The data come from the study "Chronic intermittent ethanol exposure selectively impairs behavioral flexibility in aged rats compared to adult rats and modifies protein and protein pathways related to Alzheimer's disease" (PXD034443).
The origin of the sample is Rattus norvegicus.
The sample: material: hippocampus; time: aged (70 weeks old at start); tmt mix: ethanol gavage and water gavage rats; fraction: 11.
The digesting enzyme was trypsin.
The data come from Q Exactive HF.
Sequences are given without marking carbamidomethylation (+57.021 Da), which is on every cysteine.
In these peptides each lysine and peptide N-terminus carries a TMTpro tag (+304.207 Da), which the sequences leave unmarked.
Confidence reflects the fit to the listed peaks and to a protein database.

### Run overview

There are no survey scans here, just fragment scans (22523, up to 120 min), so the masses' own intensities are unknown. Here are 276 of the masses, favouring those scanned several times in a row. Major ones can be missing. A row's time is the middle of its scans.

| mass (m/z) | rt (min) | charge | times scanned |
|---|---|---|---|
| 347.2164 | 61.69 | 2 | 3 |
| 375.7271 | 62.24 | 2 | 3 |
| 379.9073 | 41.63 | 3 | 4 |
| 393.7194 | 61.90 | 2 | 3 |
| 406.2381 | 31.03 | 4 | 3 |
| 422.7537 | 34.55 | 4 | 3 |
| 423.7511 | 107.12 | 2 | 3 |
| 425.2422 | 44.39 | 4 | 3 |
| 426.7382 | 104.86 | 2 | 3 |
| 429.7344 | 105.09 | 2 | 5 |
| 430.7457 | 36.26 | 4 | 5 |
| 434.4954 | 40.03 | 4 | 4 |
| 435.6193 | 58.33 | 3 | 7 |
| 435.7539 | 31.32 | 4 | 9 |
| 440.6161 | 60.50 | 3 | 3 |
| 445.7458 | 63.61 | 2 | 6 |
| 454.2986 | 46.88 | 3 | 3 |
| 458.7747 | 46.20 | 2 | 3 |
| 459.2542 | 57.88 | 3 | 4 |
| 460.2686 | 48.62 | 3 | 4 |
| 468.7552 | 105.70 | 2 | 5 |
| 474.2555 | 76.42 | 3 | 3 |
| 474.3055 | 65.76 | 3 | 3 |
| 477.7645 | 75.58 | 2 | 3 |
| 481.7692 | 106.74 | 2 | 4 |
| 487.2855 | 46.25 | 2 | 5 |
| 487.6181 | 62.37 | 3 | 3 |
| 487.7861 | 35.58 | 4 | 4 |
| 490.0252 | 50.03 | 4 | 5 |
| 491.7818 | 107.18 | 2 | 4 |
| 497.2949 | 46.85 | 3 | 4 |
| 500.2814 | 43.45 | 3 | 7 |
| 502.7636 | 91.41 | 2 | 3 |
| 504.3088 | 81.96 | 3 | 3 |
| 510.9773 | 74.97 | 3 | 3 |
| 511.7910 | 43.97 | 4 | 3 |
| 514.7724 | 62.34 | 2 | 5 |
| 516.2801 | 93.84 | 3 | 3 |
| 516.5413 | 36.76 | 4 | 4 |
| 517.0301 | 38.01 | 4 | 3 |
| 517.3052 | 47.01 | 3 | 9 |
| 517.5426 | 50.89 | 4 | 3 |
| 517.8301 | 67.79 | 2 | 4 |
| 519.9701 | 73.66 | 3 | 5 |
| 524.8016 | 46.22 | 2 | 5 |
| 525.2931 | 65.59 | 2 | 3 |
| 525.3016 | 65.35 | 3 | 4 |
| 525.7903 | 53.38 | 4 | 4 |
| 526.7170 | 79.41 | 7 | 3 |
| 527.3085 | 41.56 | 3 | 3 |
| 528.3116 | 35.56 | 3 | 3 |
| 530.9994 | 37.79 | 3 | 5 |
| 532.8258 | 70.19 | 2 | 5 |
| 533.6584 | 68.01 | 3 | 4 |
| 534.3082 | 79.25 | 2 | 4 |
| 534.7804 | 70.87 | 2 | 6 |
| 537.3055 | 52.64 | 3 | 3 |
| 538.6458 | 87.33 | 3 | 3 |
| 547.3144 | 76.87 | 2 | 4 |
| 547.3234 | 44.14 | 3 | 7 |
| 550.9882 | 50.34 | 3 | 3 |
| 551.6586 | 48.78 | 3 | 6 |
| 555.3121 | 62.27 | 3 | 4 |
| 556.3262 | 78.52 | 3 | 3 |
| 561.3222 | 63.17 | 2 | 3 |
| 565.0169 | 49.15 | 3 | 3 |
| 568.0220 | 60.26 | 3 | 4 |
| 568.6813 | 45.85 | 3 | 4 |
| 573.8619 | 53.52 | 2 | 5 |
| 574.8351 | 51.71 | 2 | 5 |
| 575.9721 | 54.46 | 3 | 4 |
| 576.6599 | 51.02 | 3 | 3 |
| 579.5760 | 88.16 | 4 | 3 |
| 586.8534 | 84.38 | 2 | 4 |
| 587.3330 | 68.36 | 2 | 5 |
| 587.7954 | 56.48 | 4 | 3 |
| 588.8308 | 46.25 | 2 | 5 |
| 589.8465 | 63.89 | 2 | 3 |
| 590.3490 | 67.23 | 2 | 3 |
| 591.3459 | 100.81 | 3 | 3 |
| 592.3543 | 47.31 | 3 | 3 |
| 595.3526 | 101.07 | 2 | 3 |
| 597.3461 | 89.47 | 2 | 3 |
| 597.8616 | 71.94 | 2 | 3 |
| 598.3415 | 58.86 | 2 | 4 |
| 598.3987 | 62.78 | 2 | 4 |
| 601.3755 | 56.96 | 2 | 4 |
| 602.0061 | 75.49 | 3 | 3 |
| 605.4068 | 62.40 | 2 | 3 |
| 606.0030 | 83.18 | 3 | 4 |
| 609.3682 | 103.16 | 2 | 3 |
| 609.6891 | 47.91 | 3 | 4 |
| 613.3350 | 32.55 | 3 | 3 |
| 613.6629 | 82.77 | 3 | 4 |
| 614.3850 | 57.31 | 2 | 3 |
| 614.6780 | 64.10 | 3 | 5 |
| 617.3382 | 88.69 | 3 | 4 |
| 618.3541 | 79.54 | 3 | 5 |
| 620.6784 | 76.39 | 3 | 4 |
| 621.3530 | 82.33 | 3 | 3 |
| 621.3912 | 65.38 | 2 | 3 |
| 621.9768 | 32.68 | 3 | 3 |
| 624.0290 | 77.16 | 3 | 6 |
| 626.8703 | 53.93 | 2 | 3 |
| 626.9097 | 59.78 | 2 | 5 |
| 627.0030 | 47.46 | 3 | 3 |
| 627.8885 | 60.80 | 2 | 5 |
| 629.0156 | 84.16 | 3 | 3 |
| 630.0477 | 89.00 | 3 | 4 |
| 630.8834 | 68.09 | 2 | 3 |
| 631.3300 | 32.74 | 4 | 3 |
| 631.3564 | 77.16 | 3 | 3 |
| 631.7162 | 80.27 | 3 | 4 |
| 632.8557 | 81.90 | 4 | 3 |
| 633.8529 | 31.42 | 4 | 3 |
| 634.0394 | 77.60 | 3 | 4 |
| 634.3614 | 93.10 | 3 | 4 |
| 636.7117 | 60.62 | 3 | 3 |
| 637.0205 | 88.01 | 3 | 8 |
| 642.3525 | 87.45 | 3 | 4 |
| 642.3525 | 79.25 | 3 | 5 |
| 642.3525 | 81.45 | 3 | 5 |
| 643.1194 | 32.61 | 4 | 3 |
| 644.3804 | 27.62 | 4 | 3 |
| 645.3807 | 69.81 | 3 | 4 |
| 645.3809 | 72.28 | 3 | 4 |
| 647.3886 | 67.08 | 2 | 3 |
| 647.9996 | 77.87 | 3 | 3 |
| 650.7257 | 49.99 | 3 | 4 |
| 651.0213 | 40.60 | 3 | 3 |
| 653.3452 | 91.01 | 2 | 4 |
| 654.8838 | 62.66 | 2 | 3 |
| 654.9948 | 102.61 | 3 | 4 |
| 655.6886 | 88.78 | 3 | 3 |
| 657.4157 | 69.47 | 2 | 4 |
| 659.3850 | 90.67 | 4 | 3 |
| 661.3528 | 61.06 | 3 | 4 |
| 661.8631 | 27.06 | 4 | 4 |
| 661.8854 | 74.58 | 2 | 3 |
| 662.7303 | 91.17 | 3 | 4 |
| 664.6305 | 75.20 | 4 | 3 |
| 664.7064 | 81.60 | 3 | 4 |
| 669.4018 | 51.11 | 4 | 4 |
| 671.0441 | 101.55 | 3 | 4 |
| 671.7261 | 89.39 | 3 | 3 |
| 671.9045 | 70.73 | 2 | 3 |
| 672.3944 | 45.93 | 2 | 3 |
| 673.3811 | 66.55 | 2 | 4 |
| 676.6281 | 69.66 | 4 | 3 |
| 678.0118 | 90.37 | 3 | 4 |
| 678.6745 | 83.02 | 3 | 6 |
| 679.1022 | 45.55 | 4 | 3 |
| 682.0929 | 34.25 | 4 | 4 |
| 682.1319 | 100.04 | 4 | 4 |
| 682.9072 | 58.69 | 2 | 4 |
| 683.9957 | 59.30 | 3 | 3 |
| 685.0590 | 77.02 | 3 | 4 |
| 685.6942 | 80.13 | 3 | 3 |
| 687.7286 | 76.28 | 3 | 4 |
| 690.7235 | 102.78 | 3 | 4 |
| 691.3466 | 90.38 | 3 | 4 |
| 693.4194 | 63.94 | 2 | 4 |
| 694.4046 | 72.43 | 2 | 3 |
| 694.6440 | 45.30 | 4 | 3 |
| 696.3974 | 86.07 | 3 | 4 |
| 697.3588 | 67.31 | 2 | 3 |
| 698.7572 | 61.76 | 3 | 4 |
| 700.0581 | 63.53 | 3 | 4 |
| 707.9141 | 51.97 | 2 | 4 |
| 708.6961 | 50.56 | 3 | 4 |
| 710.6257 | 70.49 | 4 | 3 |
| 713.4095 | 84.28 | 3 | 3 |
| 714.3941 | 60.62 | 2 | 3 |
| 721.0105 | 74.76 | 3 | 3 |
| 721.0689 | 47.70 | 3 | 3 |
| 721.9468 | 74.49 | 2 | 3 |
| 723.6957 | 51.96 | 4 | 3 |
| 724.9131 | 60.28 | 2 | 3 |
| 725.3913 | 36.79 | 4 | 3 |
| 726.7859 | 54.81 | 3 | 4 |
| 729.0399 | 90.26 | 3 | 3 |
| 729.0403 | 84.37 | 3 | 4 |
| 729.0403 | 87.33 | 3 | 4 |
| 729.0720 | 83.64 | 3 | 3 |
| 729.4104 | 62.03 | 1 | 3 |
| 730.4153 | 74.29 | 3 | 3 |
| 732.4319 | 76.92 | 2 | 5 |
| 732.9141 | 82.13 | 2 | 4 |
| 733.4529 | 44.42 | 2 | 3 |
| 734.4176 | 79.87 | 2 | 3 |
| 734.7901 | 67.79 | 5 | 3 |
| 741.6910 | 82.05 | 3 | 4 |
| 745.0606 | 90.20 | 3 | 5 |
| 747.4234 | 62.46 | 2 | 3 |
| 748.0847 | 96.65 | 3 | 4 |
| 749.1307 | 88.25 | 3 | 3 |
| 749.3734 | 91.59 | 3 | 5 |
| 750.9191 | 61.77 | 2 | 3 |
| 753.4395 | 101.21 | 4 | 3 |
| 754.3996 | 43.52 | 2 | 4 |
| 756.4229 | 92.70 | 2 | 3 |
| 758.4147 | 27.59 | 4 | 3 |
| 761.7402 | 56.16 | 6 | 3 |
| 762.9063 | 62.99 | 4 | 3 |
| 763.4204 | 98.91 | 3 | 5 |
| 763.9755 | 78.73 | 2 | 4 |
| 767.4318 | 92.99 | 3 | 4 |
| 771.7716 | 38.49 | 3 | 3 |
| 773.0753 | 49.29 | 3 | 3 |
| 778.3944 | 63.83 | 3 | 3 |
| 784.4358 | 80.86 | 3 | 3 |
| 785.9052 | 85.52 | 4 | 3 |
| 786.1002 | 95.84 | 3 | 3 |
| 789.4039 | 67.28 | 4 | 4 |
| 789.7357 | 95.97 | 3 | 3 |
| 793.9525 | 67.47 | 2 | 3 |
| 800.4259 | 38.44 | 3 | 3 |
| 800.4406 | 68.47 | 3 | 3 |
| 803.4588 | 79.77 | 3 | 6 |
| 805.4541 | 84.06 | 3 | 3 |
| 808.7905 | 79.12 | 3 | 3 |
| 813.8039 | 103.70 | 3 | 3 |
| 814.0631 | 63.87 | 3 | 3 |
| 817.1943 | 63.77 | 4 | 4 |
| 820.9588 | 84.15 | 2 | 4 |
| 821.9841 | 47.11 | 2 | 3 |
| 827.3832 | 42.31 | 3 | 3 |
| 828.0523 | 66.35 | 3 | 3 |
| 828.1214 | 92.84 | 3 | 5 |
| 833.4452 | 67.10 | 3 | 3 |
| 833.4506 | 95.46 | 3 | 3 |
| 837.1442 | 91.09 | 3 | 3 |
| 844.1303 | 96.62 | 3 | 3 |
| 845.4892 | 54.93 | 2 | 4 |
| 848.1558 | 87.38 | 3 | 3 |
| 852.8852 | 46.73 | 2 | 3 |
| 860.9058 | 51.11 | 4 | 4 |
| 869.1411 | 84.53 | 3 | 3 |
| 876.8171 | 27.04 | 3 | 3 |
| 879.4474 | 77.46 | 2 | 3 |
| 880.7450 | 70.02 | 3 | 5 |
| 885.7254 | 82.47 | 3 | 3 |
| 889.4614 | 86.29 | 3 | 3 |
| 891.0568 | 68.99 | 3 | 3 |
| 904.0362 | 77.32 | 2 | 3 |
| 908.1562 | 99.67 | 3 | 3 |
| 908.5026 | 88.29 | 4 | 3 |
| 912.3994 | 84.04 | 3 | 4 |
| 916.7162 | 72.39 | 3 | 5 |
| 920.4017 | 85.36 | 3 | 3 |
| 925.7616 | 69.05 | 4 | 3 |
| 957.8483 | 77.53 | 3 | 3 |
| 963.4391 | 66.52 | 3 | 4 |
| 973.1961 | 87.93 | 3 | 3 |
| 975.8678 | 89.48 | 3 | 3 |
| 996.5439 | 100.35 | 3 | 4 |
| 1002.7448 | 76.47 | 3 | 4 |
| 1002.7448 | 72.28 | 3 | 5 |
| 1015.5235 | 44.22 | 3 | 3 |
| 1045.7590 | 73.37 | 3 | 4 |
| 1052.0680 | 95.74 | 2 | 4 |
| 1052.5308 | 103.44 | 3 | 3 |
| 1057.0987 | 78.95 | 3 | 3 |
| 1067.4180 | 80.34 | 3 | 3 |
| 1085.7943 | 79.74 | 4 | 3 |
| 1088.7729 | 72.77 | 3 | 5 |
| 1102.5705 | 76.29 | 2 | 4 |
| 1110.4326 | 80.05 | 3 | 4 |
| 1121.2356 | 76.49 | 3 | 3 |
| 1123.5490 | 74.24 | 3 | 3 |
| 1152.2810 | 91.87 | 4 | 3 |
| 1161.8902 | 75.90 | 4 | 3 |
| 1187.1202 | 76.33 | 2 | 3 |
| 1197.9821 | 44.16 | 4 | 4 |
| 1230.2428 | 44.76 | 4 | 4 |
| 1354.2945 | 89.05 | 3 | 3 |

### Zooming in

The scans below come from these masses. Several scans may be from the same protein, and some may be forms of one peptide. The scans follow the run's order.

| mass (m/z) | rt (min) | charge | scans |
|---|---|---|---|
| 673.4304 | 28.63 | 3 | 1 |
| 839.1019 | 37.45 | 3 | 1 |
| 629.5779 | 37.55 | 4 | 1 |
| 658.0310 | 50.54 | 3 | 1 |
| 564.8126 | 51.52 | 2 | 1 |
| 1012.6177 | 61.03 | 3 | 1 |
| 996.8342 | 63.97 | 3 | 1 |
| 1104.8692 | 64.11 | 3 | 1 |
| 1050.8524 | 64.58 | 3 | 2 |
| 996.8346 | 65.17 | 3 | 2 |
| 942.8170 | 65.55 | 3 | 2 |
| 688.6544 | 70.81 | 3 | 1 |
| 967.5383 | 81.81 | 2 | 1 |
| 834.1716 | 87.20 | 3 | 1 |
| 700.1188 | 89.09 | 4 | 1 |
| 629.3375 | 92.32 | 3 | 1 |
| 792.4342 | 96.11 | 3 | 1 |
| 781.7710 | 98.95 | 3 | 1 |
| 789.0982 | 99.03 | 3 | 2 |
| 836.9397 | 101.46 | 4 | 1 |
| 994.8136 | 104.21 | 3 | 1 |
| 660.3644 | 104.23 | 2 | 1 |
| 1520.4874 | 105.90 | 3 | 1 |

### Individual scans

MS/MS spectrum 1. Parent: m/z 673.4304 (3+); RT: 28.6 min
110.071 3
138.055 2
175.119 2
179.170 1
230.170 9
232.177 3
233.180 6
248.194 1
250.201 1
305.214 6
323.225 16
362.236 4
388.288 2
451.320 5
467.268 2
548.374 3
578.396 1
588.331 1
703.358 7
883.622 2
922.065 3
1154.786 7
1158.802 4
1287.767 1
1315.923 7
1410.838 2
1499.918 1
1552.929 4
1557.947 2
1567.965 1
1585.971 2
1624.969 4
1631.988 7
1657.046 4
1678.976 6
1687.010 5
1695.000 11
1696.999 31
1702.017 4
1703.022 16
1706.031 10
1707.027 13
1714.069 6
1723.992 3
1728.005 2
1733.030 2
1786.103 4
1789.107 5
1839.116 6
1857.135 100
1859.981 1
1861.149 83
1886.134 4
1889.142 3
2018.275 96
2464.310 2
Peptide matches:
1. GPEDKKK (0.90)
Source protein: ATP synthase F(1) complex subunit gamma, mitochondrial (Atp5f1c, P35435)
Assignments: 451.320 [y1] | 883.622 [y2] | 1315.923 [y3] | 1657.046 [y6] | 362.236 [b1] | 588.331 [b3] | 703.358 [b4] | 1567.965 [b6] | 2018.275 [prec] | 305.214 [whole tag]

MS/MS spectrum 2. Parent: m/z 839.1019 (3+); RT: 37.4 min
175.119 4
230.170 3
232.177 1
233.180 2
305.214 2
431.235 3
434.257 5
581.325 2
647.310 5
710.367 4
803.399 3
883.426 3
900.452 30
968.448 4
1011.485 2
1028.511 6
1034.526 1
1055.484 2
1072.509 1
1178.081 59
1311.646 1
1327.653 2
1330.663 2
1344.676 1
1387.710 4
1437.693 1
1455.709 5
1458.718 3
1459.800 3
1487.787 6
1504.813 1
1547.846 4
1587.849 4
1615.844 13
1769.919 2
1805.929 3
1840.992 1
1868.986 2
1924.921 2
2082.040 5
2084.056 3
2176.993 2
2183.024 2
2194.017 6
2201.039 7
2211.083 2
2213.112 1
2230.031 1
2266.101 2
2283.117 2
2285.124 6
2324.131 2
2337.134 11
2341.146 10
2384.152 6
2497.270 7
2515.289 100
Peptide matches:
1. EFEEESKQPGVSEQQR (0.99)
Source protein: Metastasis-associated gene family, member 2 (Mta2, B2GV01)
Assignments: 175.119 [y1] | 431.235 [y3] | 647.310 [y5] | 803.399 [y7] | 900.452 [y8] | 1028.511 [y9] | 1547.846 [y11] | 1805.929 [y13] | 2082.040 [y15] | 434.257 [b1] | 581.325 [b2] | 710.367 [b3] | 968.448 [b5] | 1055.484 [b6] | 1487.787 [b7] | 1615.844 [b8] | 1769.919 [b10] | 1868.986 [b11] | 2213.112 [b14] | 883.426 [y8-NH3] | 1011.485 [y9-NH3] | 1034.526 [b13-NH3 2+] | 2324.131 [b15-NH3] | 1459.800 [a7] | 1587.849 [a8] | 1840.992 [a11] | 2515.289 [prec] | 305.214 [whole tag]

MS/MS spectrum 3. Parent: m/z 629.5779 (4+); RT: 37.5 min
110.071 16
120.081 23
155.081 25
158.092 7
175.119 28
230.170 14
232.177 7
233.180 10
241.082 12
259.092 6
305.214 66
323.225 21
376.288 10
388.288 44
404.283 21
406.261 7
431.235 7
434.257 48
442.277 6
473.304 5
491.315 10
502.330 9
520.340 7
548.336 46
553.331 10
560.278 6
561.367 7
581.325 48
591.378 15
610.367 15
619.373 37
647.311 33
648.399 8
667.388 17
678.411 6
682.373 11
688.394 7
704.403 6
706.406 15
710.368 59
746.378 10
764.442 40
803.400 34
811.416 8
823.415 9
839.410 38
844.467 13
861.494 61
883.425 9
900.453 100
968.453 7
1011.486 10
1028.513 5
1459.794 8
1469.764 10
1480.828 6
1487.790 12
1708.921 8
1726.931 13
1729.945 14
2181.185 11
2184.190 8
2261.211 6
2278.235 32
The same neutral mass as scan 2, in a different charge state and at about the same time. The peaks in common include scan 2's b5, b7, y1, y3, y5, y7, y8 and y9.
Peptide matches:
1. EFEEESKQPGVSEQQR (0.99)
Source protein: Metastasis-associated gene family, member 2 (Mta2, B2GV01)
Assignments: 175.119 [y1] | 431.235 [y3] | 560.278 [y4] | 647.311 [y5] | 746.378 [y6] | 803.400 [y7] | 900.453 [y8] | 1028.513 [y9] | 434.257 [b1] | 581.325 [b2] | 710.368 [b3] | 839.410 [b4] | 968.453 [b5] | 1487.790 [b7] | 158.092 [y1-NH3] | 883.425 [y8-NH3] | 1011.486 [y9-NH3] | 1469.764 [b7-H2O] | 406.261 [a1] | 553.331 [a2] | 682.373 [a3] | 811.416 [a4] | 1459.794 [a7] | 155.081 [internal PG] | 241.082 [internal EE-H2O] | 259.092 [internal EE] | 502.330 [internal SK-H2O] | 520.340 [internal SK] | 561.367 [internal KQ] | 648.399 [internal SKQ] | 120.081 [Imm-F] | 305.214 [whole tag]

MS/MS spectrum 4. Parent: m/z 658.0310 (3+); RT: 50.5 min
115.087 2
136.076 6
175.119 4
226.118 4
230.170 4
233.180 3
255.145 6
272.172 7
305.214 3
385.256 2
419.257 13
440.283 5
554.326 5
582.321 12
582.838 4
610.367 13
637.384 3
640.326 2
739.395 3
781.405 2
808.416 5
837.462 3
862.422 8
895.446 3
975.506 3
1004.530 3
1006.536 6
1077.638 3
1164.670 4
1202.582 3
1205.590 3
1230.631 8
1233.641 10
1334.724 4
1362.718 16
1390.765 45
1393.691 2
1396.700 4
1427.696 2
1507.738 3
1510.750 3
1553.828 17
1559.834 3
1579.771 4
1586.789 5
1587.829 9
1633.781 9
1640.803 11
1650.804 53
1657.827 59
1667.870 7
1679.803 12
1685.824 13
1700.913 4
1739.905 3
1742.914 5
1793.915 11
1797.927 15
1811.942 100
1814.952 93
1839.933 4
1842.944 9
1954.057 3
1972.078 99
Peptide matches: not identified

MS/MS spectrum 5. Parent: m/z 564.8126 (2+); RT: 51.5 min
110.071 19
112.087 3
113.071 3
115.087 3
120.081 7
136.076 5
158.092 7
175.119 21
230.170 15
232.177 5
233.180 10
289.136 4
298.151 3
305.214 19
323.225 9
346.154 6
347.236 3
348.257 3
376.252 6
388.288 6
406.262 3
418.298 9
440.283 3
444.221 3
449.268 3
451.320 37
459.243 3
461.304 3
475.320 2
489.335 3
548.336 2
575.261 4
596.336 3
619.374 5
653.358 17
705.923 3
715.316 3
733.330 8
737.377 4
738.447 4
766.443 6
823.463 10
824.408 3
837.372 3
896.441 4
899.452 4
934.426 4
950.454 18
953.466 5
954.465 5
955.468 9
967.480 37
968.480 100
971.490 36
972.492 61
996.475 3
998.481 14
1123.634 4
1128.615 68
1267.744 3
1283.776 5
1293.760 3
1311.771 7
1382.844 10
Peptide matches:
1. SGFGIGMR (0.90)
Source protein: Glutamate receptor ionotropic, NMDA 1 (Grin1, P35439)
Assignments: 175.119 [y1] | 737.377 [y7] | 449.268 [b2] | 596.336 [b3] | 653.358 [b4] | 766.443 [b5] | 823.463 [b6] | 158.092 [y1-NH3] | 289.136 [y2-NH3] | 346.154 [y3-NH3] | 459.243 [y4-NH3] | 738.447 [a5] | 1128.615 [prec] | 112.087 [Imm-R-NH3] | 120.081 [Imm-F] | 305.214 [whole tag]

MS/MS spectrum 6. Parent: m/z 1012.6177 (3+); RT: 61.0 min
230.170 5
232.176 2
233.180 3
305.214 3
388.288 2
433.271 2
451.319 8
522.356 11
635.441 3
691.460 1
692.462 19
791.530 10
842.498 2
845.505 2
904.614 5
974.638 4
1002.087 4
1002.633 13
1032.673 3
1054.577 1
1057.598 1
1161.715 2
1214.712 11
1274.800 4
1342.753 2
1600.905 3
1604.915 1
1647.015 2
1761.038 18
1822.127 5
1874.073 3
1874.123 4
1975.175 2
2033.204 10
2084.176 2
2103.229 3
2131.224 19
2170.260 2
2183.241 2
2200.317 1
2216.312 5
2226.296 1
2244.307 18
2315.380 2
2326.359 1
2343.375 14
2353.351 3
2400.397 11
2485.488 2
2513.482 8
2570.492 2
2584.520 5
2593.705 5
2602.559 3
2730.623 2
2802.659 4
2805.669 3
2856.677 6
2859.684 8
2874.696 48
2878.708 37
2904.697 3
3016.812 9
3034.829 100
Peptide matches:
1. QKHPDKDLEQLVGIAK (0.99)
Source protein: Sodium/calcium exchanger 2 (Slc8a2, P48768)
Assignments: 451.319 [y1] | 522.356 [y2] | 635.441 [y3] | 692.462 [y4] | 791.530 [y5] | 904.614 [y6] | 1032.673 [y7] | 1161.715 [y8] | 1274.800 [y9] | 1822.127 [y11] | 433.271 [b1] | 1002.633 [b3] | 1214.712 [b5] | 1647.015 [b6] | 2326.359 [b12-H2O] | 974.638 [a3] | 305.214 [whole tag]

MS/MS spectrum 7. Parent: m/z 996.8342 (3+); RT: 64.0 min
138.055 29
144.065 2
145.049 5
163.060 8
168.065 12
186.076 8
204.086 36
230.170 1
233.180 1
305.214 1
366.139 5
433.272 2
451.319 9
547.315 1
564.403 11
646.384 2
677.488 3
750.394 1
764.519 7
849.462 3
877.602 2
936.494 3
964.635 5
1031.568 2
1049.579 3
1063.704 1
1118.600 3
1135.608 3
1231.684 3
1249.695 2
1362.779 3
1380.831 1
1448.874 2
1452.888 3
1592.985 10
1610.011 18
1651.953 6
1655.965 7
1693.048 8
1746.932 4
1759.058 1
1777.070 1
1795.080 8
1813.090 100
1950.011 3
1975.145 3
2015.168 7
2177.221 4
Peptide matches:
1. QN(HexNAc2Hex6)VSLSILK (0.90)
Source protein: Glutamate receptor ionotropic, NMDA 1 (Grin1, P35439)
Assignments: 451.319 [y1] | 564.403 [y2] | 677.488 [y3] | 764.519 [y4] | 877.602 [y5] | 964.635 [y6] | 1063.704 [y7] | 433.272 [b1] | 547.315 [b2] | 646.384 [b3] | 138.055 [ox HexNAc fragment] | 144.065 [ox HexNAc fragment] | 168.065 [ox HexNAc-2H2O] | 186.076 [ox HexNAc-H2O] | 204.086 [ox HexNAc] | 366.139 [ox HexHexNAc] | 1610.011 [Y0] | 1813.090 [Y1] | 305.214 [whole tag]

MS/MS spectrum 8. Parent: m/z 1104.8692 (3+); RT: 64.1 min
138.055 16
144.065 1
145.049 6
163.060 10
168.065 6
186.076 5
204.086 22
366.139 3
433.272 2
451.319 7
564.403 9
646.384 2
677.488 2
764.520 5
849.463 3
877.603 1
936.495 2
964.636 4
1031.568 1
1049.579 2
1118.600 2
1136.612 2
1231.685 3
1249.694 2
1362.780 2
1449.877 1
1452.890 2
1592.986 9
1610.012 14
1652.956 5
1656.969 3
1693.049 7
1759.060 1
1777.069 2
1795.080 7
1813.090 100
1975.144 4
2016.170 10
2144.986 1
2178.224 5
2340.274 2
Peptide matches:
1. QN(HexNAc2Hex8)VSLSILK (0.90)
Source protein: Glutamate receptor ionotropic, NMDA 1 (Grin1, P35439)
Assignments: 451.319 [y1] | 564.403 [y2] | 677.488 [y3] | 764.520 [y4] | 877.603 [y5] | 964.636 [y6] | 433.272 [b1] | 646.384 [b3] | 138.055 [ox HexNAc fragment] | 144.065 [ox HexNAc fragment] | 168.065 [ox HexNAc-2H2O] | 186.076 [ox HexNAc-H2O] | 204.086 [ox HexNAc] | 366.139 [ox HexHexNAc] | 1610.012 [Y0] | 1813.090 [Y1] | 2016.170 [Y2] | 2178.224 [Y3] | 2340.274 [Y4]

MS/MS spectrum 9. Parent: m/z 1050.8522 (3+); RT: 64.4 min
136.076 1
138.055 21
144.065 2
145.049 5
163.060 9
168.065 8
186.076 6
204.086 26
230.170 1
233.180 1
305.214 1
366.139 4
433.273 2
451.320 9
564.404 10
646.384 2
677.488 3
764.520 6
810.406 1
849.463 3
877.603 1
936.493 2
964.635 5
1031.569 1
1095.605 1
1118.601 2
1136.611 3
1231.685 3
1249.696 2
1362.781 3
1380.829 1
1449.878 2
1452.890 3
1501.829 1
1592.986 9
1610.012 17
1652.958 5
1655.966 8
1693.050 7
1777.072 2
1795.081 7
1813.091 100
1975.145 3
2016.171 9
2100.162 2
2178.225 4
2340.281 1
Peptide matches:
1. QN(HexNAc2Hex7)VSLSILK (0.90)
Source protein: Glutamate receptor ionotropic, NMDA 1 (Grin1, P35439)
Assignments: 451.320 [y1] | 564.404 [y2] | 677.488 [y3] | 764.520 [y4] | 877.603 [y5] | 964.635 [y6] | 433.273 [b1] | 646.384 [b3] | 138.055 [ox HexNAc fragment] | 144.065 [ox HexNAc fragment] | 168.065 [ox HexNAc-2H2O] | 186.076 [ox HexNAc-H2O] | 204.086 [ox HexNAc] | 366.139 [ox HexHexNAc] | 1610.012 [Y0] | 1813.091 [Y1] | 2016.171 [Y2] | 2178.225 [Y3] | 2340.281 [Y4] | 305.214 [whole tag]

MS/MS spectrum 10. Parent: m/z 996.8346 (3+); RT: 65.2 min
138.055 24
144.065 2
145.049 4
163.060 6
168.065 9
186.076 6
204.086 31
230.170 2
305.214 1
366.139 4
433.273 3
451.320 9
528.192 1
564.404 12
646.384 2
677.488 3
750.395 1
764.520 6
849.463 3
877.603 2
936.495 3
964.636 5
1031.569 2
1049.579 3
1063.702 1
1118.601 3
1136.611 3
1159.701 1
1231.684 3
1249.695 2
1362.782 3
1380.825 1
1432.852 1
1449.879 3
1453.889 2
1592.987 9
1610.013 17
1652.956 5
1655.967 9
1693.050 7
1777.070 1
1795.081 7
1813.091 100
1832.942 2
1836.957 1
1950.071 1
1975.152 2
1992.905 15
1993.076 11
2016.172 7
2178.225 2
Peptide matches:
1. QN(HexNAc2Hex6)VSLSILK (0.90)
Source protein: Glutamate receptor ionotropic, NMDA 1 (Grin1, P35439)
Assignments: 451.320 [y1] | 564.404 [y2] | 677.488 [y3] | 764.520 [y4] | 877.603 [y5] | 964.636 [y6] | 1063.702 [y7] | 433.273 [b1] | 646.384 [b3] | 1159.701 [b8] | 138.055 [ox HexNAc fragment] | 144.065 [ox HexNAc fragment] | 168.065 [ox HexNAc-2H2O] | 186.076 [ox HexNAc-H2O] | 204.086 [ox HexNAc] | 366.139 [ox HexHexNAc] | 528.192 [ox Hex2HexNAc] | 1610.013 [Y0] | 1813.091 [Y1] | 2016.172 [Y2] | 2178.225 [Y3] | 305.214 [whole tag]

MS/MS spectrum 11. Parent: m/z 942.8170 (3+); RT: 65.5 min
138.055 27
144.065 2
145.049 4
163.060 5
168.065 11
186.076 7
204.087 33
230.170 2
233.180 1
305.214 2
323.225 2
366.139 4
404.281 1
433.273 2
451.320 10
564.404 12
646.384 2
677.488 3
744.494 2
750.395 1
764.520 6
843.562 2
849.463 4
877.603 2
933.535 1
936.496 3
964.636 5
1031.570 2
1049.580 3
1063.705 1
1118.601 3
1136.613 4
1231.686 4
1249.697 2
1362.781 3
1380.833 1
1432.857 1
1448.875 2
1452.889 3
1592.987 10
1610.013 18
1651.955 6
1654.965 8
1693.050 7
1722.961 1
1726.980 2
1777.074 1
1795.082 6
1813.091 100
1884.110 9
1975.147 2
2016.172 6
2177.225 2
Peptide matches:
1. QN(HexNAc2Hex5)VSLSILK (0.90)
Source protein: Glutamate receptor ionotropic, NMDA 1 (Grin1, P35439)
Assignments: 451.320 [y1] | 564.404 [y2] | 677.488 [y3] | 764.520 [y4] | 877.603 [y5] | 964.636 [y6] | 1063.705 [y7] | 433.273 [b1] | 646.384 [b3] | 933.535 [b6] | 138.055 [ox HexNAc fragment] | 144.065 [ox HexNAc fragment] | 168.065 [ox HexNAc-2H2O] | 186.076 [ox HexNAc-H2O] | 204.087 [ox HexNAc] | 366.139 [ox HexHexNAc] | 1610.013 [Y0] | 1813.091 [Y1] | 2016.172 [Y2] | 305.214 [whole tag]

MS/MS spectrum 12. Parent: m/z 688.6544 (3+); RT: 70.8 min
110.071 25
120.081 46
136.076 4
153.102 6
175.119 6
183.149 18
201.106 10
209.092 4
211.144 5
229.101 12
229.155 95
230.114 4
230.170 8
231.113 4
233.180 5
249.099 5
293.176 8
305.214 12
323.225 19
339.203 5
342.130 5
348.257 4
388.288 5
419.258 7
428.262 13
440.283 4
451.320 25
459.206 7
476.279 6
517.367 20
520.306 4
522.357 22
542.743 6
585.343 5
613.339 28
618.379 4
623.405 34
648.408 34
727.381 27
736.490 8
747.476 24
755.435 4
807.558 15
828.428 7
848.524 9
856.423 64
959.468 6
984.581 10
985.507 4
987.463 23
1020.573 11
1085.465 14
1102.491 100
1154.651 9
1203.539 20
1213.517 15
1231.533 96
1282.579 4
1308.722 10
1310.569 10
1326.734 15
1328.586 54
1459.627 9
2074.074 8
Peptide matches:
1. NGHNEMDEPMFTQPL (0.99)
Source protein: 2-oxoglutarate dehydrogenase complex component E1 (Ogdh, Q5XI78)
Assignments: 229.155 [y2] | 419.258 [b1] | 476.279 [b2] | 613.339 [b3] | 727.381 [b4] | 856.423 [b5] | 987.463 [b6] | 1102.491 [b7] | 1231.533 [b8] | 1328.586 [b9] | 1459.627 [b10] | 211.144 [y2-H2O] | 339.203 [y3-H2O] | 1085.465 [b7-NH3] | 542.743 [b7-H2O 2+] | 1213.517 [b8-H2O] | 1310.569 [b9-H2O] | 585.343 [a3] | 828.428 [a5] | 959.468 [a6] | 1203.539 [a8] | 201.106 [internal PM-CO] | 229.101 [internal PM] | 230.114 [internal TQ] | 342.130 [internal DEP] | 110.071 [Imm-H] | 120.081 [Imm-F] | 305.214 [whole tag]

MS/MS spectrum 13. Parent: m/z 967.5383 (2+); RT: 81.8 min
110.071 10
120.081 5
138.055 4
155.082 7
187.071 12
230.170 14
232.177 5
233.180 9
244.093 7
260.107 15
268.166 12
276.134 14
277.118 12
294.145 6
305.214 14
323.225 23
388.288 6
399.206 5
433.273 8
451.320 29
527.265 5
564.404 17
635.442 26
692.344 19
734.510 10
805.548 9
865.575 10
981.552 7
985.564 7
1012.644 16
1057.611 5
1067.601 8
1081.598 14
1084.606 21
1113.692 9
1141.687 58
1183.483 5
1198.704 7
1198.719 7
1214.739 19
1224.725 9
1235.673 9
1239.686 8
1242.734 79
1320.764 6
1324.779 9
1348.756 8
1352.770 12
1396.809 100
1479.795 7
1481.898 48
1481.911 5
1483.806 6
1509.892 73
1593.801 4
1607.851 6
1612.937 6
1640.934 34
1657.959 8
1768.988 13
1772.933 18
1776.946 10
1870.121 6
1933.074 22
Peptide matches:
1. QKFETPGIMQF (0.99)
Source protein: 2-oxoglutarate dehydrogenase complex component E1 (Ogdh, Q5XI78)
Assignments: 294.145 [y2] | 692.344 [y6] | 433.273 [b1] | 865.575 [b2] | 1012.644 [b3] | 1141.687 [b4] | 1242.734 [b5] | 1396.809 [b7] | 1509.892 [b8] | 1640.934 [b9] | 1768.988 [b10] | 276.134 [y2-H2O] | 277.118 [y2-NH3] | 1483.806 [y10-H2O] | 1224.725 [b5-H2O] | 1113.692 [a4] | 1214.739 [a5] | 1481.898 [a8] | 1612.937 [a9] | 155.082 [internal PG] | 260.107 [internal MQ] | 268.166 [internal PGI] | 399.206 [internal PGIM] | 527.265 [internal PGIMQ] | 120.081 [Imm-F] | 305.214 [whole tag]

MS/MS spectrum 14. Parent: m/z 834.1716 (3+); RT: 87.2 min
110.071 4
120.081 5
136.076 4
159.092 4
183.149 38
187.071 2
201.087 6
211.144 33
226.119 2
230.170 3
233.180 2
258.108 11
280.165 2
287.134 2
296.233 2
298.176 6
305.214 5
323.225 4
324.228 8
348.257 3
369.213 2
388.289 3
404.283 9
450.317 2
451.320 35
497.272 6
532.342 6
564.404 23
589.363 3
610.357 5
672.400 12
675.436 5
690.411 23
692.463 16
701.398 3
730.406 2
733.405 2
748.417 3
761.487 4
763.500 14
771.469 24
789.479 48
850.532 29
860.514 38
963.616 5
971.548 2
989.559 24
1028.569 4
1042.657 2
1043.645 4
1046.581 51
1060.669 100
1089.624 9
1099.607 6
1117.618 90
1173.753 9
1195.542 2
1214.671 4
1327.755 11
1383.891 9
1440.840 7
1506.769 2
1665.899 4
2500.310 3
Peptide matches:
1. VQGTVAEGAPIIPISAQLK (0.99)
Source protein: Eukaryotic translation initiation factor 2 subunit 3, X-linked (Eif2s3, P81795) (or a close relative)
Assignments: 451.320 [y1] | 564.404 [y2] | 692.463 [y3] | 763.500 [y4] | 850.532 [y5] | 963.616 [y6] | 1060.669 [y7] | 1173.753 [y8] | 1383.891 [y10] | 404.283 [b1] | 532.342 [b2] | 589.363 [b3] | 690.411 [b4] | 789.479 [b5] | 860.514 [b6] | 989.559 [b7] | 1046.581 [b8] | 1117.618 [b9] | 1214.671 [b10] | 1327.755 [b11] | 1440.840 [b12] | 675.436 [y3-NH3] | 1042.657 [y7-H2O] | 1043.645 [y7-NH3] | 672.400 [b4-H2O] | 771.469 [b5-H2O] | 971.548 [b7-H2O] | 1028.569 [b8-H2O] | 1099.607 [b9-H2O] | 761.487 [a5] | 1089.624 [a9] | 183.149 [internal PI-CO] | 187.071 [internal EG] | 201.087 [internal AE] | 211.144 [internal PI] | 226.119 [internal GAP] | 258.108 [internal AEG] | 280.165 [internal PIS-H2O] | 287.134 [internal QGT] | 298.176 [internal PIS] | 324.228 [internal PII] | 369.213 [internal PISA] | 497.272 [internal PISAQ] | 610.357 [internal PISAQL] | 305.214 [whole tag]

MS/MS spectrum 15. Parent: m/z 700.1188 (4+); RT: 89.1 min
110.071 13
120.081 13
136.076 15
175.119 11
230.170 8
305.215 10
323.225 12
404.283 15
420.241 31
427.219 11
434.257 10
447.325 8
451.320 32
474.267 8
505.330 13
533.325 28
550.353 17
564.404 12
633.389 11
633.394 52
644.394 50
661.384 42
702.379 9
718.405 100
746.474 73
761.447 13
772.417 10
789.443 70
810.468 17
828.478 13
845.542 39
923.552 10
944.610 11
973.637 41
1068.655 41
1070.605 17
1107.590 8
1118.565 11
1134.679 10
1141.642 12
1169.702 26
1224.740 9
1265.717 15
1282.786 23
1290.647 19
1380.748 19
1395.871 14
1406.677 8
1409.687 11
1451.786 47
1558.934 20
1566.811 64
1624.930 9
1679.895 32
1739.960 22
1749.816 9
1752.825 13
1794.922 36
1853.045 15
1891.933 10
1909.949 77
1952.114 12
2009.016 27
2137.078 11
Peptide matches:
1. DLQGAVDDLDADMKEVEAVR (0.99)
Source protein: Utrophin (Utrn, G3V7L1)
Assignments: 175.119 [y1] | 474.267 [y4] | 702.379 [y6] | 1134.679 [y7] | 1265.717 [y8] | 1380.748 [y9] | 1451.786 [y10] | 1566.811 [y11] | 1679.895 [y12] | 1794.922 [y13] | 1909.949 [y14] | 2009.016 [y15] | 2137.078 [y17] | 420.241 [b1] | 533.325 [b2] | 661.384 [b3] | 718.405 [b4] | 789.443 [b5] | 1118.565 [b8] | 1891.933 [y14-H2O] | 772.417 [b5-NH3] | 505.330 [a2] | 633.389 [a3] | 761.447 [a5] | 305.215 [whole tag]

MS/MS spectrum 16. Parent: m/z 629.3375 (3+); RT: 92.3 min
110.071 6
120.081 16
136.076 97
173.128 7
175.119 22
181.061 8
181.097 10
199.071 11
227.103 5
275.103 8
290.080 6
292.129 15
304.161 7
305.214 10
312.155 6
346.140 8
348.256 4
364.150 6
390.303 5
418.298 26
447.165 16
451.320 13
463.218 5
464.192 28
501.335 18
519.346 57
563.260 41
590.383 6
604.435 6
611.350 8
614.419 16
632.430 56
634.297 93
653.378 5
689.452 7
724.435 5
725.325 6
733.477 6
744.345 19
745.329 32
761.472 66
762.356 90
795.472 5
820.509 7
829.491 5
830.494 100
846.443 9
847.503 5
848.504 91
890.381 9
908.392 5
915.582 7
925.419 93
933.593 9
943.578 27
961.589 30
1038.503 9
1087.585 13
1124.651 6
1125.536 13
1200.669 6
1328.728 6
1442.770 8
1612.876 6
Peptide matches:
1. LTLESLYQAVCER (0.99)
Source protein: Ubiquitin carboxyl-terminal hydrolase 4 (Usp4, B2GUZ1)
Assignments: 175.119 [y1] | 304.161 [y2] | 464.192 [y3] | 563.260 [y4] | 634.297 [y5] | 762.356 [y6] | 925.419 [y7] | 463.218 [y7 2+] | 1038.503 [y8] | 1125.536 [y9] | 418.298 [b1] | 519.346 [b2] | 632.430 [b3] | 761.472 [b4] | 848.504 [b5] | 961.589 [b6] | 1124.651 [b7] | 447.165 [y3-NH3] | 744.345 [y6-H2O] | 745.329 [y6-NH3] | 908.392 [y7-NH3] | 501.335 [b2-H2O] | 614.419 [b3-H2O] | 830.494 [b5-H2O] | 943.578 [b6-H2O] | 390.303 [a1] | 604.435 [a3] | 733.477 [a4] | 820.509 [a5] | 933.593 [a6] | 290.080 [internal CE] | 292.129 [internal YQ] | 136.076 [Imm-Y] | 305.214 [whole tag]

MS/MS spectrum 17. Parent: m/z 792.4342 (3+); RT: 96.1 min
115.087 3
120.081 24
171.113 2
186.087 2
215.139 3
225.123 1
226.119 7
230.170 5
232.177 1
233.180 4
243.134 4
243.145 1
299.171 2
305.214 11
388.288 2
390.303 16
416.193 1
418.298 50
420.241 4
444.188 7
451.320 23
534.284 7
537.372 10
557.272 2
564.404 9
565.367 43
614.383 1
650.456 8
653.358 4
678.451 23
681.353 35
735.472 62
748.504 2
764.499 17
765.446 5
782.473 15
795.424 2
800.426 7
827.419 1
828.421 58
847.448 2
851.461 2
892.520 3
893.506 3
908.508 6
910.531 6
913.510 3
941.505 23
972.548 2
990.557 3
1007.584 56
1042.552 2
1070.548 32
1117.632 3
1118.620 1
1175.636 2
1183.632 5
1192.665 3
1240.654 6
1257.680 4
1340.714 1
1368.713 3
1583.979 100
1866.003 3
Peptide matches:
1. DNFFIELGQPQW(diox)LK (0.90)
Source protein: Sodium/calcium exchanger 2 (Slc8a2, P48768)
Assignments: 451.320 [y1] | 564.404 [y2] | 782.473 [y3] | 910.531 [y4] | 1007.584 [y5] | 1192.665 [y7] | 420.241 [b1] | 534.284 [b2] | 681.353 [b3] | 828.421 [b4] | 941.505 [b5] | 1070.548 [b6] | 1183.632 [b7] | 1240.654 [b8] | 1368.713 [b9] | 765.446 [y3-NH3] | 892.520 [y4-H2O] | 893.506 [y4-NH3] | 990.557 [y5-NH3] | 1118.620 [y6-NH3] | 1175.636 [y7-NH3] | 653.358 [a3] | 800.426 [a4] | 913.510 [a5] | 1042.552 [a6] | 1340.714 [a9] | 171.113 [internal LG] | 186.087 [internal GQ] | 215.139 [internal IE-CO] | 225.123 [internal IE-H2O] | 226.119 [internal QP] | 243.134 [internal IE] | 299.171 [internal LGQ] | 444.188 [internal PQW(diox)] | 557.272 [internal PQW(diox)L] | 120.081 [Imm-F] | 305.214 [whole tag]

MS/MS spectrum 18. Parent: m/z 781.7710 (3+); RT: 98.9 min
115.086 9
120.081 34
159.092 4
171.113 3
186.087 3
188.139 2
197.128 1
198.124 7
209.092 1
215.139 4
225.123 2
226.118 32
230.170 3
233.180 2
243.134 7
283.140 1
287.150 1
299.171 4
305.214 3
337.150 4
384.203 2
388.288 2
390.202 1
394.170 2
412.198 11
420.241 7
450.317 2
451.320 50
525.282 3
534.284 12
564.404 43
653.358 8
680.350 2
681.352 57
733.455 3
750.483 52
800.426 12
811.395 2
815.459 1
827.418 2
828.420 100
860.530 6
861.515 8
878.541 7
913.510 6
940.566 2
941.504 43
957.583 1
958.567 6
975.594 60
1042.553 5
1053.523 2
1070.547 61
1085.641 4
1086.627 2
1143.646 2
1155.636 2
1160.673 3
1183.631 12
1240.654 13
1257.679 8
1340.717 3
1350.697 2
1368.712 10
Compared with scan 17, this peptide measures about 31.99 Da lighter. Shared peaks include scan 17's b4, b5, b6, b7, b8, b9, y1 and y2. Moved by the same mass: that scan's y3 to 750.483, y4 to 878.541, y5 to 975.594, y7 to 1160.673.
Peptide matches:
1. DNFFIELGQPQWLK (0.99)
Source protein: Sodium/calcium exchanger 2 (Slc8a2, P48768)
Assignments: 451.320 [y1] | 564.404 [y2] | 750.483 [y3] | 878.541 [y4] | 975.594 [y5] | 1160.673 [y7] | 420.241 [b1] | 534.284 [b2] | 681.352 [b3] | 828.420 [b4] | 941.504 [b5] | 1070.547 [b6] | 1183.631 [b7] | 1240.654 [b8] | 1368.712 [b9] | 733.455 [y3-NH3] | 860.530 [y4-H2O] | 861.515 [y4-NH3] | 958.567 [y5-NH3] | 1086.627 [y6-NH3] | 1143.646 [y7-NH3] | 811.395 [b4-NH3] | 1053.523 [b6-NH3] | 1350.697 [b9-H2O] | 653.358 [a3] | 800.426 [a4] | 913.510 [a5] | 1042.553 [a6] | 1155.636 [a7] | 1340.717 [a9] | 171.113 [internal LG] | 186.087 [internal GQ] | 198.124 [internal QP-CO] | 215.139 [internal IE-CO] | 225.123 [internal IE-H2O] | 226.118 [internal QP] | 243.134 [internal IE] | 283.140 [internal GQP] | 299.171 [internal LGQ] | 390.202 [internal FIE] | 412.198 [internal PQW] | 525.282 [internal PQWL] | 120.081 [Imm-F] | 159.092 [Imm-W] | 305.214 [whole tag]

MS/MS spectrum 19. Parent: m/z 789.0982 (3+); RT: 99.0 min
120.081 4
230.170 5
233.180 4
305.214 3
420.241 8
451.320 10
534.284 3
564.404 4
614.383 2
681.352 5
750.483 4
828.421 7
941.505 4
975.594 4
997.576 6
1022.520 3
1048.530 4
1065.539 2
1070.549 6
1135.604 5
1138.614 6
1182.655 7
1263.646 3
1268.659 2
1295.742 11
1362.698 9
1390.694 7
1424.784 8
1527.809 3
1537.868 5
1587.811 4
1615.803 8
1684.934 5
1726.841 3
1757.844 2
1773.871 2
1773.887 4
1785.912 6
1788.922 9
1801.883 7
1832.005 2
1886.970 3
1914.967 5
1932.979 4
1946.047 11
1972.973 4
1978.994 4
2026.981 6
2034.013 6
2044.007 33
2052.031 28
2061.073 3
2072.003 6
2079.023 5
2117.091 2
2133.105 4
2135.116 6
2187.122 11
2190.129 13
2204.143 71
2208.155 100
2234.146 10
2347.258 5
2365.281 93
Peptide matches: unidentified

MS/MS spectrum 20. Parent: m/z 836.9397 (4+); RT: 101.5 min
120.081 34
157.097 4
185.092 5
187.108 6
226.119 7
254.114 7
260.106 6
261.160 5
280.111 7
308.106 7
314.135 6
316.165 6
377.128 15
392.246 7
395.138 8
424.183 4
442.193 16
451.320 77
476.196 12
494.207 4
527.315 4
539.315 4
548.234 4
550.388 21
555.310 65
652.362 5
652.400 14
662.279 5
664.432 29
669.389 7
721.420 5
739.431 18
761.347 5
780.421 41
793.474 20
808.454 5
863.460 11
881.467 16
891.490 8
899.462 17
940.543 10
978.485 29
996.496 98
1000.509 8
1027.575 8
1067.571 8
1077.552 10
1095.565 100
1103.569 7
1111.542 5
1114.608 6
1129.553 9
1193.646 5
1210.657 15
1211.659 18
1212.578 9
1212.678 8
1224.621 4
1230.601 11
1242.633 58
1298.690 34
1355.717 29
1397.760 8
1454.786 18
Peptide matches:
1. SYPQTDVFLVCFSVVSPSSFENVK (0.99)
Source protein: Cell division control protein 42 homolog (Cdc42, Q8CFN2)
Assignments: 451.320 [y1] | 550.388 [y2] | 664.432 [y3] | 793.474 [y4] | 940.543 [y5] | 1027.575 [y6] | 1114.608 [y7] | 1211.659 [y8] | 1298.690 [y9] | 1397.760 [y10] | 392.246 [b1] | 555.310 [b2] | 652.362 [b3] | 780.421 [b4] | 881.467 [b5] | 996.496 [b6] | 1095.565 [b7] | 1242.633 [b8] | 1355.717 [b9] | 1454.786 [b10] | 1193.646 [y8-H2O] | 863.460 [b5-H2O] | 978.485 [b6-H2O] | 1077.552 [b7-H2O] | 1224.621 [b8-H2O] | 527.315 [a2] | 1067.571 [a7] | 157.097 [internal SP-CO] | 185.092 [internal SP] | 187.108 [internal SV] | 226.119 [internal PQ] | 260.106 [internal VC] | 261.160 [internal FL] | 280.111 [internal CF-CO] | 308.106 [internal CF] | 377.128 [internal CFS-H2O] | 395.138 [internal CFS] | 442.193 [internal PQTD] | 494.207 [internal VCFS] | 548.234 [internal PSSFE] | 662.279 [internal PSSFEN] | 120.081 [Imm-F]

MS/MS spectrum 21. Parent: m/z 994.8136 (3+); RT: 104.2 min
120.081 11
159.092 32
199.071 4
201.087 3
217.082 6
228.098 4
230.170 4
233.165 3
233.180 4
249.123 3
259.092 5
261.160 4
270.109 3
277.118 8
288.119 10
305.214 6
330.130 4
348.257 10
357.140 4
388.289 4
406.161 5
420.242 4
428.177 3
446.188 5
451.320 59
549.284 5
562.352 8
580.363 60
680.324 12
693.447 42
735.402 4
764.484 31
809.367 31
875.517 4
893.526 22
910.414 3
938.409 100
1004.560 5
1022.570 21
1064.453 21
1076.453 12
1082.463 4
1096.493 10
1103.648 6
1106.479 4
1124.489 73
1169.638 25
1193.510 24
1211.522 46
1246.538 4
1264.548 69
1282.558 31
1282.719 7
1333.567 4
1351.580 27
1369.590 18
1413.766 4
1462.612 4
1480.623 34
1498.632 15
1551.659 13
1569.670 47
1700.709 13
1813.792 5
Peptide matches:
1. DEMEEWSASEAMLFEEALEK (0.99)
Source protein: Metastasis-associated gene family, member 2 (Mta2, B2GV01)
Assignments: 451.320 [y1] | 580.363 [y2] | 693.447 [y3] | 764.484 [y4] | 893.526 [y5] | 1022.570 [y6] | 1169.638 [y7] | 1282.719 [y8] | 1413.766 [y9] | 420.242 [b1] | 549.284 [b2] | 680.324 [b3] | 809.367 [b4] | 938.409 [b5] | 1124.489 [b6] | 1211.522 [b7] | 1282.558 [b8] | 1369.590 [b9] | 1498.632 [b10] | 1569.670 [b11] | 1700.709 [b12] | 1813.792 [b13] | 562.352 [y2-H2O] | 875.517 [y5-H2O] | 1004.560 [y6-H2O] | 1106.479 [b6-H2O] | 1193.510 [b7-H2O] | 1264.548 [b8-H2O] | 1351.580 [b9-H2O] | 1480.623 [b10-H2O] | 1551.659 [b11-H2O] | 910.414 [a5] | 1096.493 [a6] | 199.071 [internal SE-H2O] | 201.087 [internal EA] | 217.082 [internal SE] | 233.165 [internal LF-CO] | 249.123 [internal FE-CO] | 259.092 [internal EE] | 261.160 [internal LF] | 270.109 [internal ASE-H2O] | 277.118 [internal FE] | 288.119 [internal ASE] | 330.130 [internal EEA] | 406.161 [internal FEE] | 120.081 [Imm-F] | 159.092 [Imm-W] | 305.214 [whole tag]

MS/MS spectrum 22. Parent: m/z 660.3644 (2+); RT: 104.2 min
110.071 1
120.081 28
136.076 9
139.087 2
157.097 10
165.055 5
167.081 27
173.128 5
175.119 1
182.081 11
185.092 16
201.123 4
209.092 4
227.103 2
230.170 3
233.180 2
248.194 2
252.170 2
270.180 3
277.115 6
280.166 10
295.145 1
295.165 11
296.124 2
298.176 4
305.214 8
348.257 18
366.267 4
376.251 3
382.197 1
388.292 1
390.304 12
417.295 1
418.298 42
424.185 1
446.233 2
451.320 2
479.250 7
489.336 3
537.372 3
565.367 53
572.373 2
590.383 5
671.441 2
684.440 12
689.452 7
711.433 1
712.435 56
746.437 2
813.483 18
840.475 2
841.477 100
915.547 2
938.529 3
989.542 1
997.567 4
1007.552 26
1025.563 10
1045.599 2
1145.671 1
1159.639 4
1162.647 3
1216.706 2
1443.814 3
Peptide matches:
1. IFFEPSLY (0.99)
Source protein: Sodium/calcium exchanger 2 (Slc8a2, P48768)
Assignments: 182.081 [y1] | 295.165 [y2] | 382.197 [y3] | 479.250 [y4] | 418.298 [b1] | 565.367 [b2] | 712.435 [b3] | 841.477 [b4] | 938.529 [b5] | 1025.563 [b6] | 1007.552 [b6-H2O] | 390.304 [a1] | 537.372 [a2] | 684.440 [a3] | 813.483 [a4] | 997.567 [a6] | 157.097 [internal PS-CO] | 167.081 [internal PS-H2O] | 173.128 [internal SL-CO] | 185.092 [internal PS] | 201.123 [internal SL] | 209.092 [internal EP-H2O] | 227.103 [internal EP] | 280.166 [internal PSL-H2O] | 295.145 [internal FF] | 298.176 [internal PSL] | 424.185 [internal FFE] | 120.081 [Imm-F] | 136.076 [Imm-Y] | 305.214 [whole tag]

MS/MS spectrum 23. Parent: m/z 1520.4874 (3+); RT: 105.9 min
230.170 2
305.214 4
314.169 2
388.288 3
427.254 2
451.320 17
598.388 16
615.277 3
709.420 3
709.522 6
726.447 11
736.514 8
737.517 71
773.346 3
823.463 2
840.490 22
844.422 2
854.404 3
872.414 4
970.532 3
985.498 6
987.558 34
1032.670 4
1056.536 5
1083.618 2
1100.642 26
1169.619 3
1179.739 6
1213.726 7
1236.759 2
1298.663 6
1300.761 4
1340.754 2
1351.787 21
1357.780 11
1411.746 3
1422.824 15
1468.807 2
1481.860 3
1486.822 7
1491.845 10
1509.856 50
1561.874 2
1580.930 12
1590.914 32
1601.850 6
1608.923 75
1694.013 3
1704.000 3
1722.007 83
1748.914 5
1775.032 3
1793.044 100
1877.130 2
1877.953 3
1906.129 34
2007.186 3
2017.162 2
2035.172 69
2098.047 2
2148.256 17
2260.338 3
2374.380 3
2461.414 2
Peptide matches:
1. KPPTFGDASVIALELLNSGYEFDEGSIIFNQFK (0.99)
Source protein: ATP synthase F(1) complex subunit gamma, mitochondrial (Atp5f1c, P35435)
Assignments: 451.320 [y1] | 598.388 [y2] | 726.447 [y3] | 840.490 [y4] | 987.558 [y5] | 1100.642 [y6] | 1213.726 [y7] | 1300.761 [y8] | 1357.780 [y9] | 1486.822 [y10] | 1601.850 [y11] | 1748.914 [y12] | 1877.953 [y13] | 2098.047 [y15] | 737.517 [b1] | 1032.670 [b4] | 1179.739 [b5] | 1236.759 [b6] | 1351.787 [b7] | 1422.824 [b8] | 1509.856 [b9] | 1608.923 [b10] | 1722.007 [b11] | 1793.044 [b12] | 1906.129 [b13] | 2035.172 [b14] | 2148.256 [b15] | 709.420 [y3-NH3] | 823.463 [y4-NH3] | 970.532 [y5-NH3] | 1083.618 [y6-NH3] | 1340.754 [y9-NH3] | 1468.807 [y10-H2O] | 1491.845 [b9-H2O] | 1590.914 [b10-H2O] | 1704.000 [b11-H2O] | 1775.032 [b12-H2O] | 2017.162 [b14-H2O] | 709.522 [a1] | 1481.860 [a9] | 1580.930 [a10] | 1694.013 [a11] | 2007.186 [a14] | 314.169 [internal ALE] | 427.254 [internal IALE] | 615.277 [internal PPTFGD] | 305.214 [whole tag]

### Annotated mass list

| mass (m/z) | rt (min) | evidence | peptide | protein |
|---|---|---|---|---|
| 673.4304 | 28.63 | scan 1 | GPEDKKK | Atp5f1c |
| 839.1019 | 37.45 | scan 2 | EFEEESKQPGVSEQQR | Mta2 |
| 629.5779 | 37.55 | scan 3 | EFEEESKQPGVSEQQR | Mta2 |
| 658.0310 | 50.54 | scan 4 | unknown | - |
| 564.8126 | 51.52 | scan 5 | SGFGIGMR | Grin1 |
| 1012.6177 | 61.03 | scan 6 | QKHPDKDLEQLVGIAK | Slc8a2 |
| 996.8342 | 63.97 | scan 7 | QN(HexNAc2Hex6)VSLSILK | Grin1 |
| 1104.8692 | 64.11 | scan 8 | QN(HexNAc2Hex8)VSLSILK | Grin1 |
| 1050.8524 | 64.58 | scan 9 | QN(HexNAc2Hex7)VSLSILK | Grin1 |
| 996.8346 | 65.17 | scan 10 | QN(HexNAc2Hex6)VSLSILK | Grin1 |
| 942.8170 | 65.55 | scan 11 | QN(HexNAc2Hex5)VSLSILK | Grin1 |
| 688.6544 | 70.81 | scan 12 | NGHNEMDEPMFTQPL | Ogdh |
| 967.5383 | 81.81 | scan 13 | QKFETPGIMQF | Ogdh |
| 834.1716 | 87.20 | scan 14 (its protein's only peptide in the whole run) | VQGTVAEGAPIIPISAQLK | Eif2s3 (or a close relative) (rests on one peptide) |
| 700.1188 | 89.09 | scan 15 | DLQGAVDDLDADMKEVEAVR | Utrn |
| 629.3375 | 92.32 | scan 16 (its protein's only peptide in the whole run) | LTLESLYQAVCER | Usp4 (rests on one peptide) |
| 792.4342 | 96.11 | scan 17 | DNFFIELGQPQW(diox)LK | Slc8a2 |
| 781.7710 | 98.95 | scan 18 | DNFFIELGQPQWLK | Slc8a2 |
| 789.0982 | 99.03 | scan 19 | unknown | - |
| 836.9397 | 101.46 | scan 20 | SYPQTDVFLVCFSVVSPSSFENVK | Cdc42 |
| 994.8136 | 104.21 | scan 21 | DEMEEWSASEAMLFEEALEK | Mta2 |
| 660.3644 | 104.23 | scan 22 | IFFEPSLY | Slc8a2 |
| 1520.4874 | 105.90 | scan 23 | KPPTFGDASVIALELLNSGYEFDEGSIIFNQFK | Atp5f1c |

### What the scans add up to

- Scans 1 and 23: 2 peptides of ATP synthase F(1) complex subunit gamma, mitochondrial (Atp5f1c, P35435). These scans cover residues 59-65 and 134-166 of its 273 residues.
- Scans 2, 3 and 21: 2 peptides of Metastasis-associated gene family, member 2 (Mta2, B2GV01). These scans cover residues 65-80 and 263-282 of its 668 residues.
- Scans 5, 7, 8, 9, 10 and 11: 2 peptides of Glutamate receptor ionotropic, NMDA 1 (Grin1, P35439). These scans cover residues 756-763 and 770-778 of its 938 residues.
- Scans 6, 17, 18 and 22: 3 peptides of Sodium/calcium exchanger 2 (Slc8a2, P48768). These scans cover residues 324-339, 396-403 and 605-618 of its 921 residues.
- Scans 12 and 13: 2 peptides of 2-oxoglutarate dehydrogenase complex component E1 (Ogdh, Q5XI78). These scans cover residues 236-246 and 511-525 of its 1023 residues.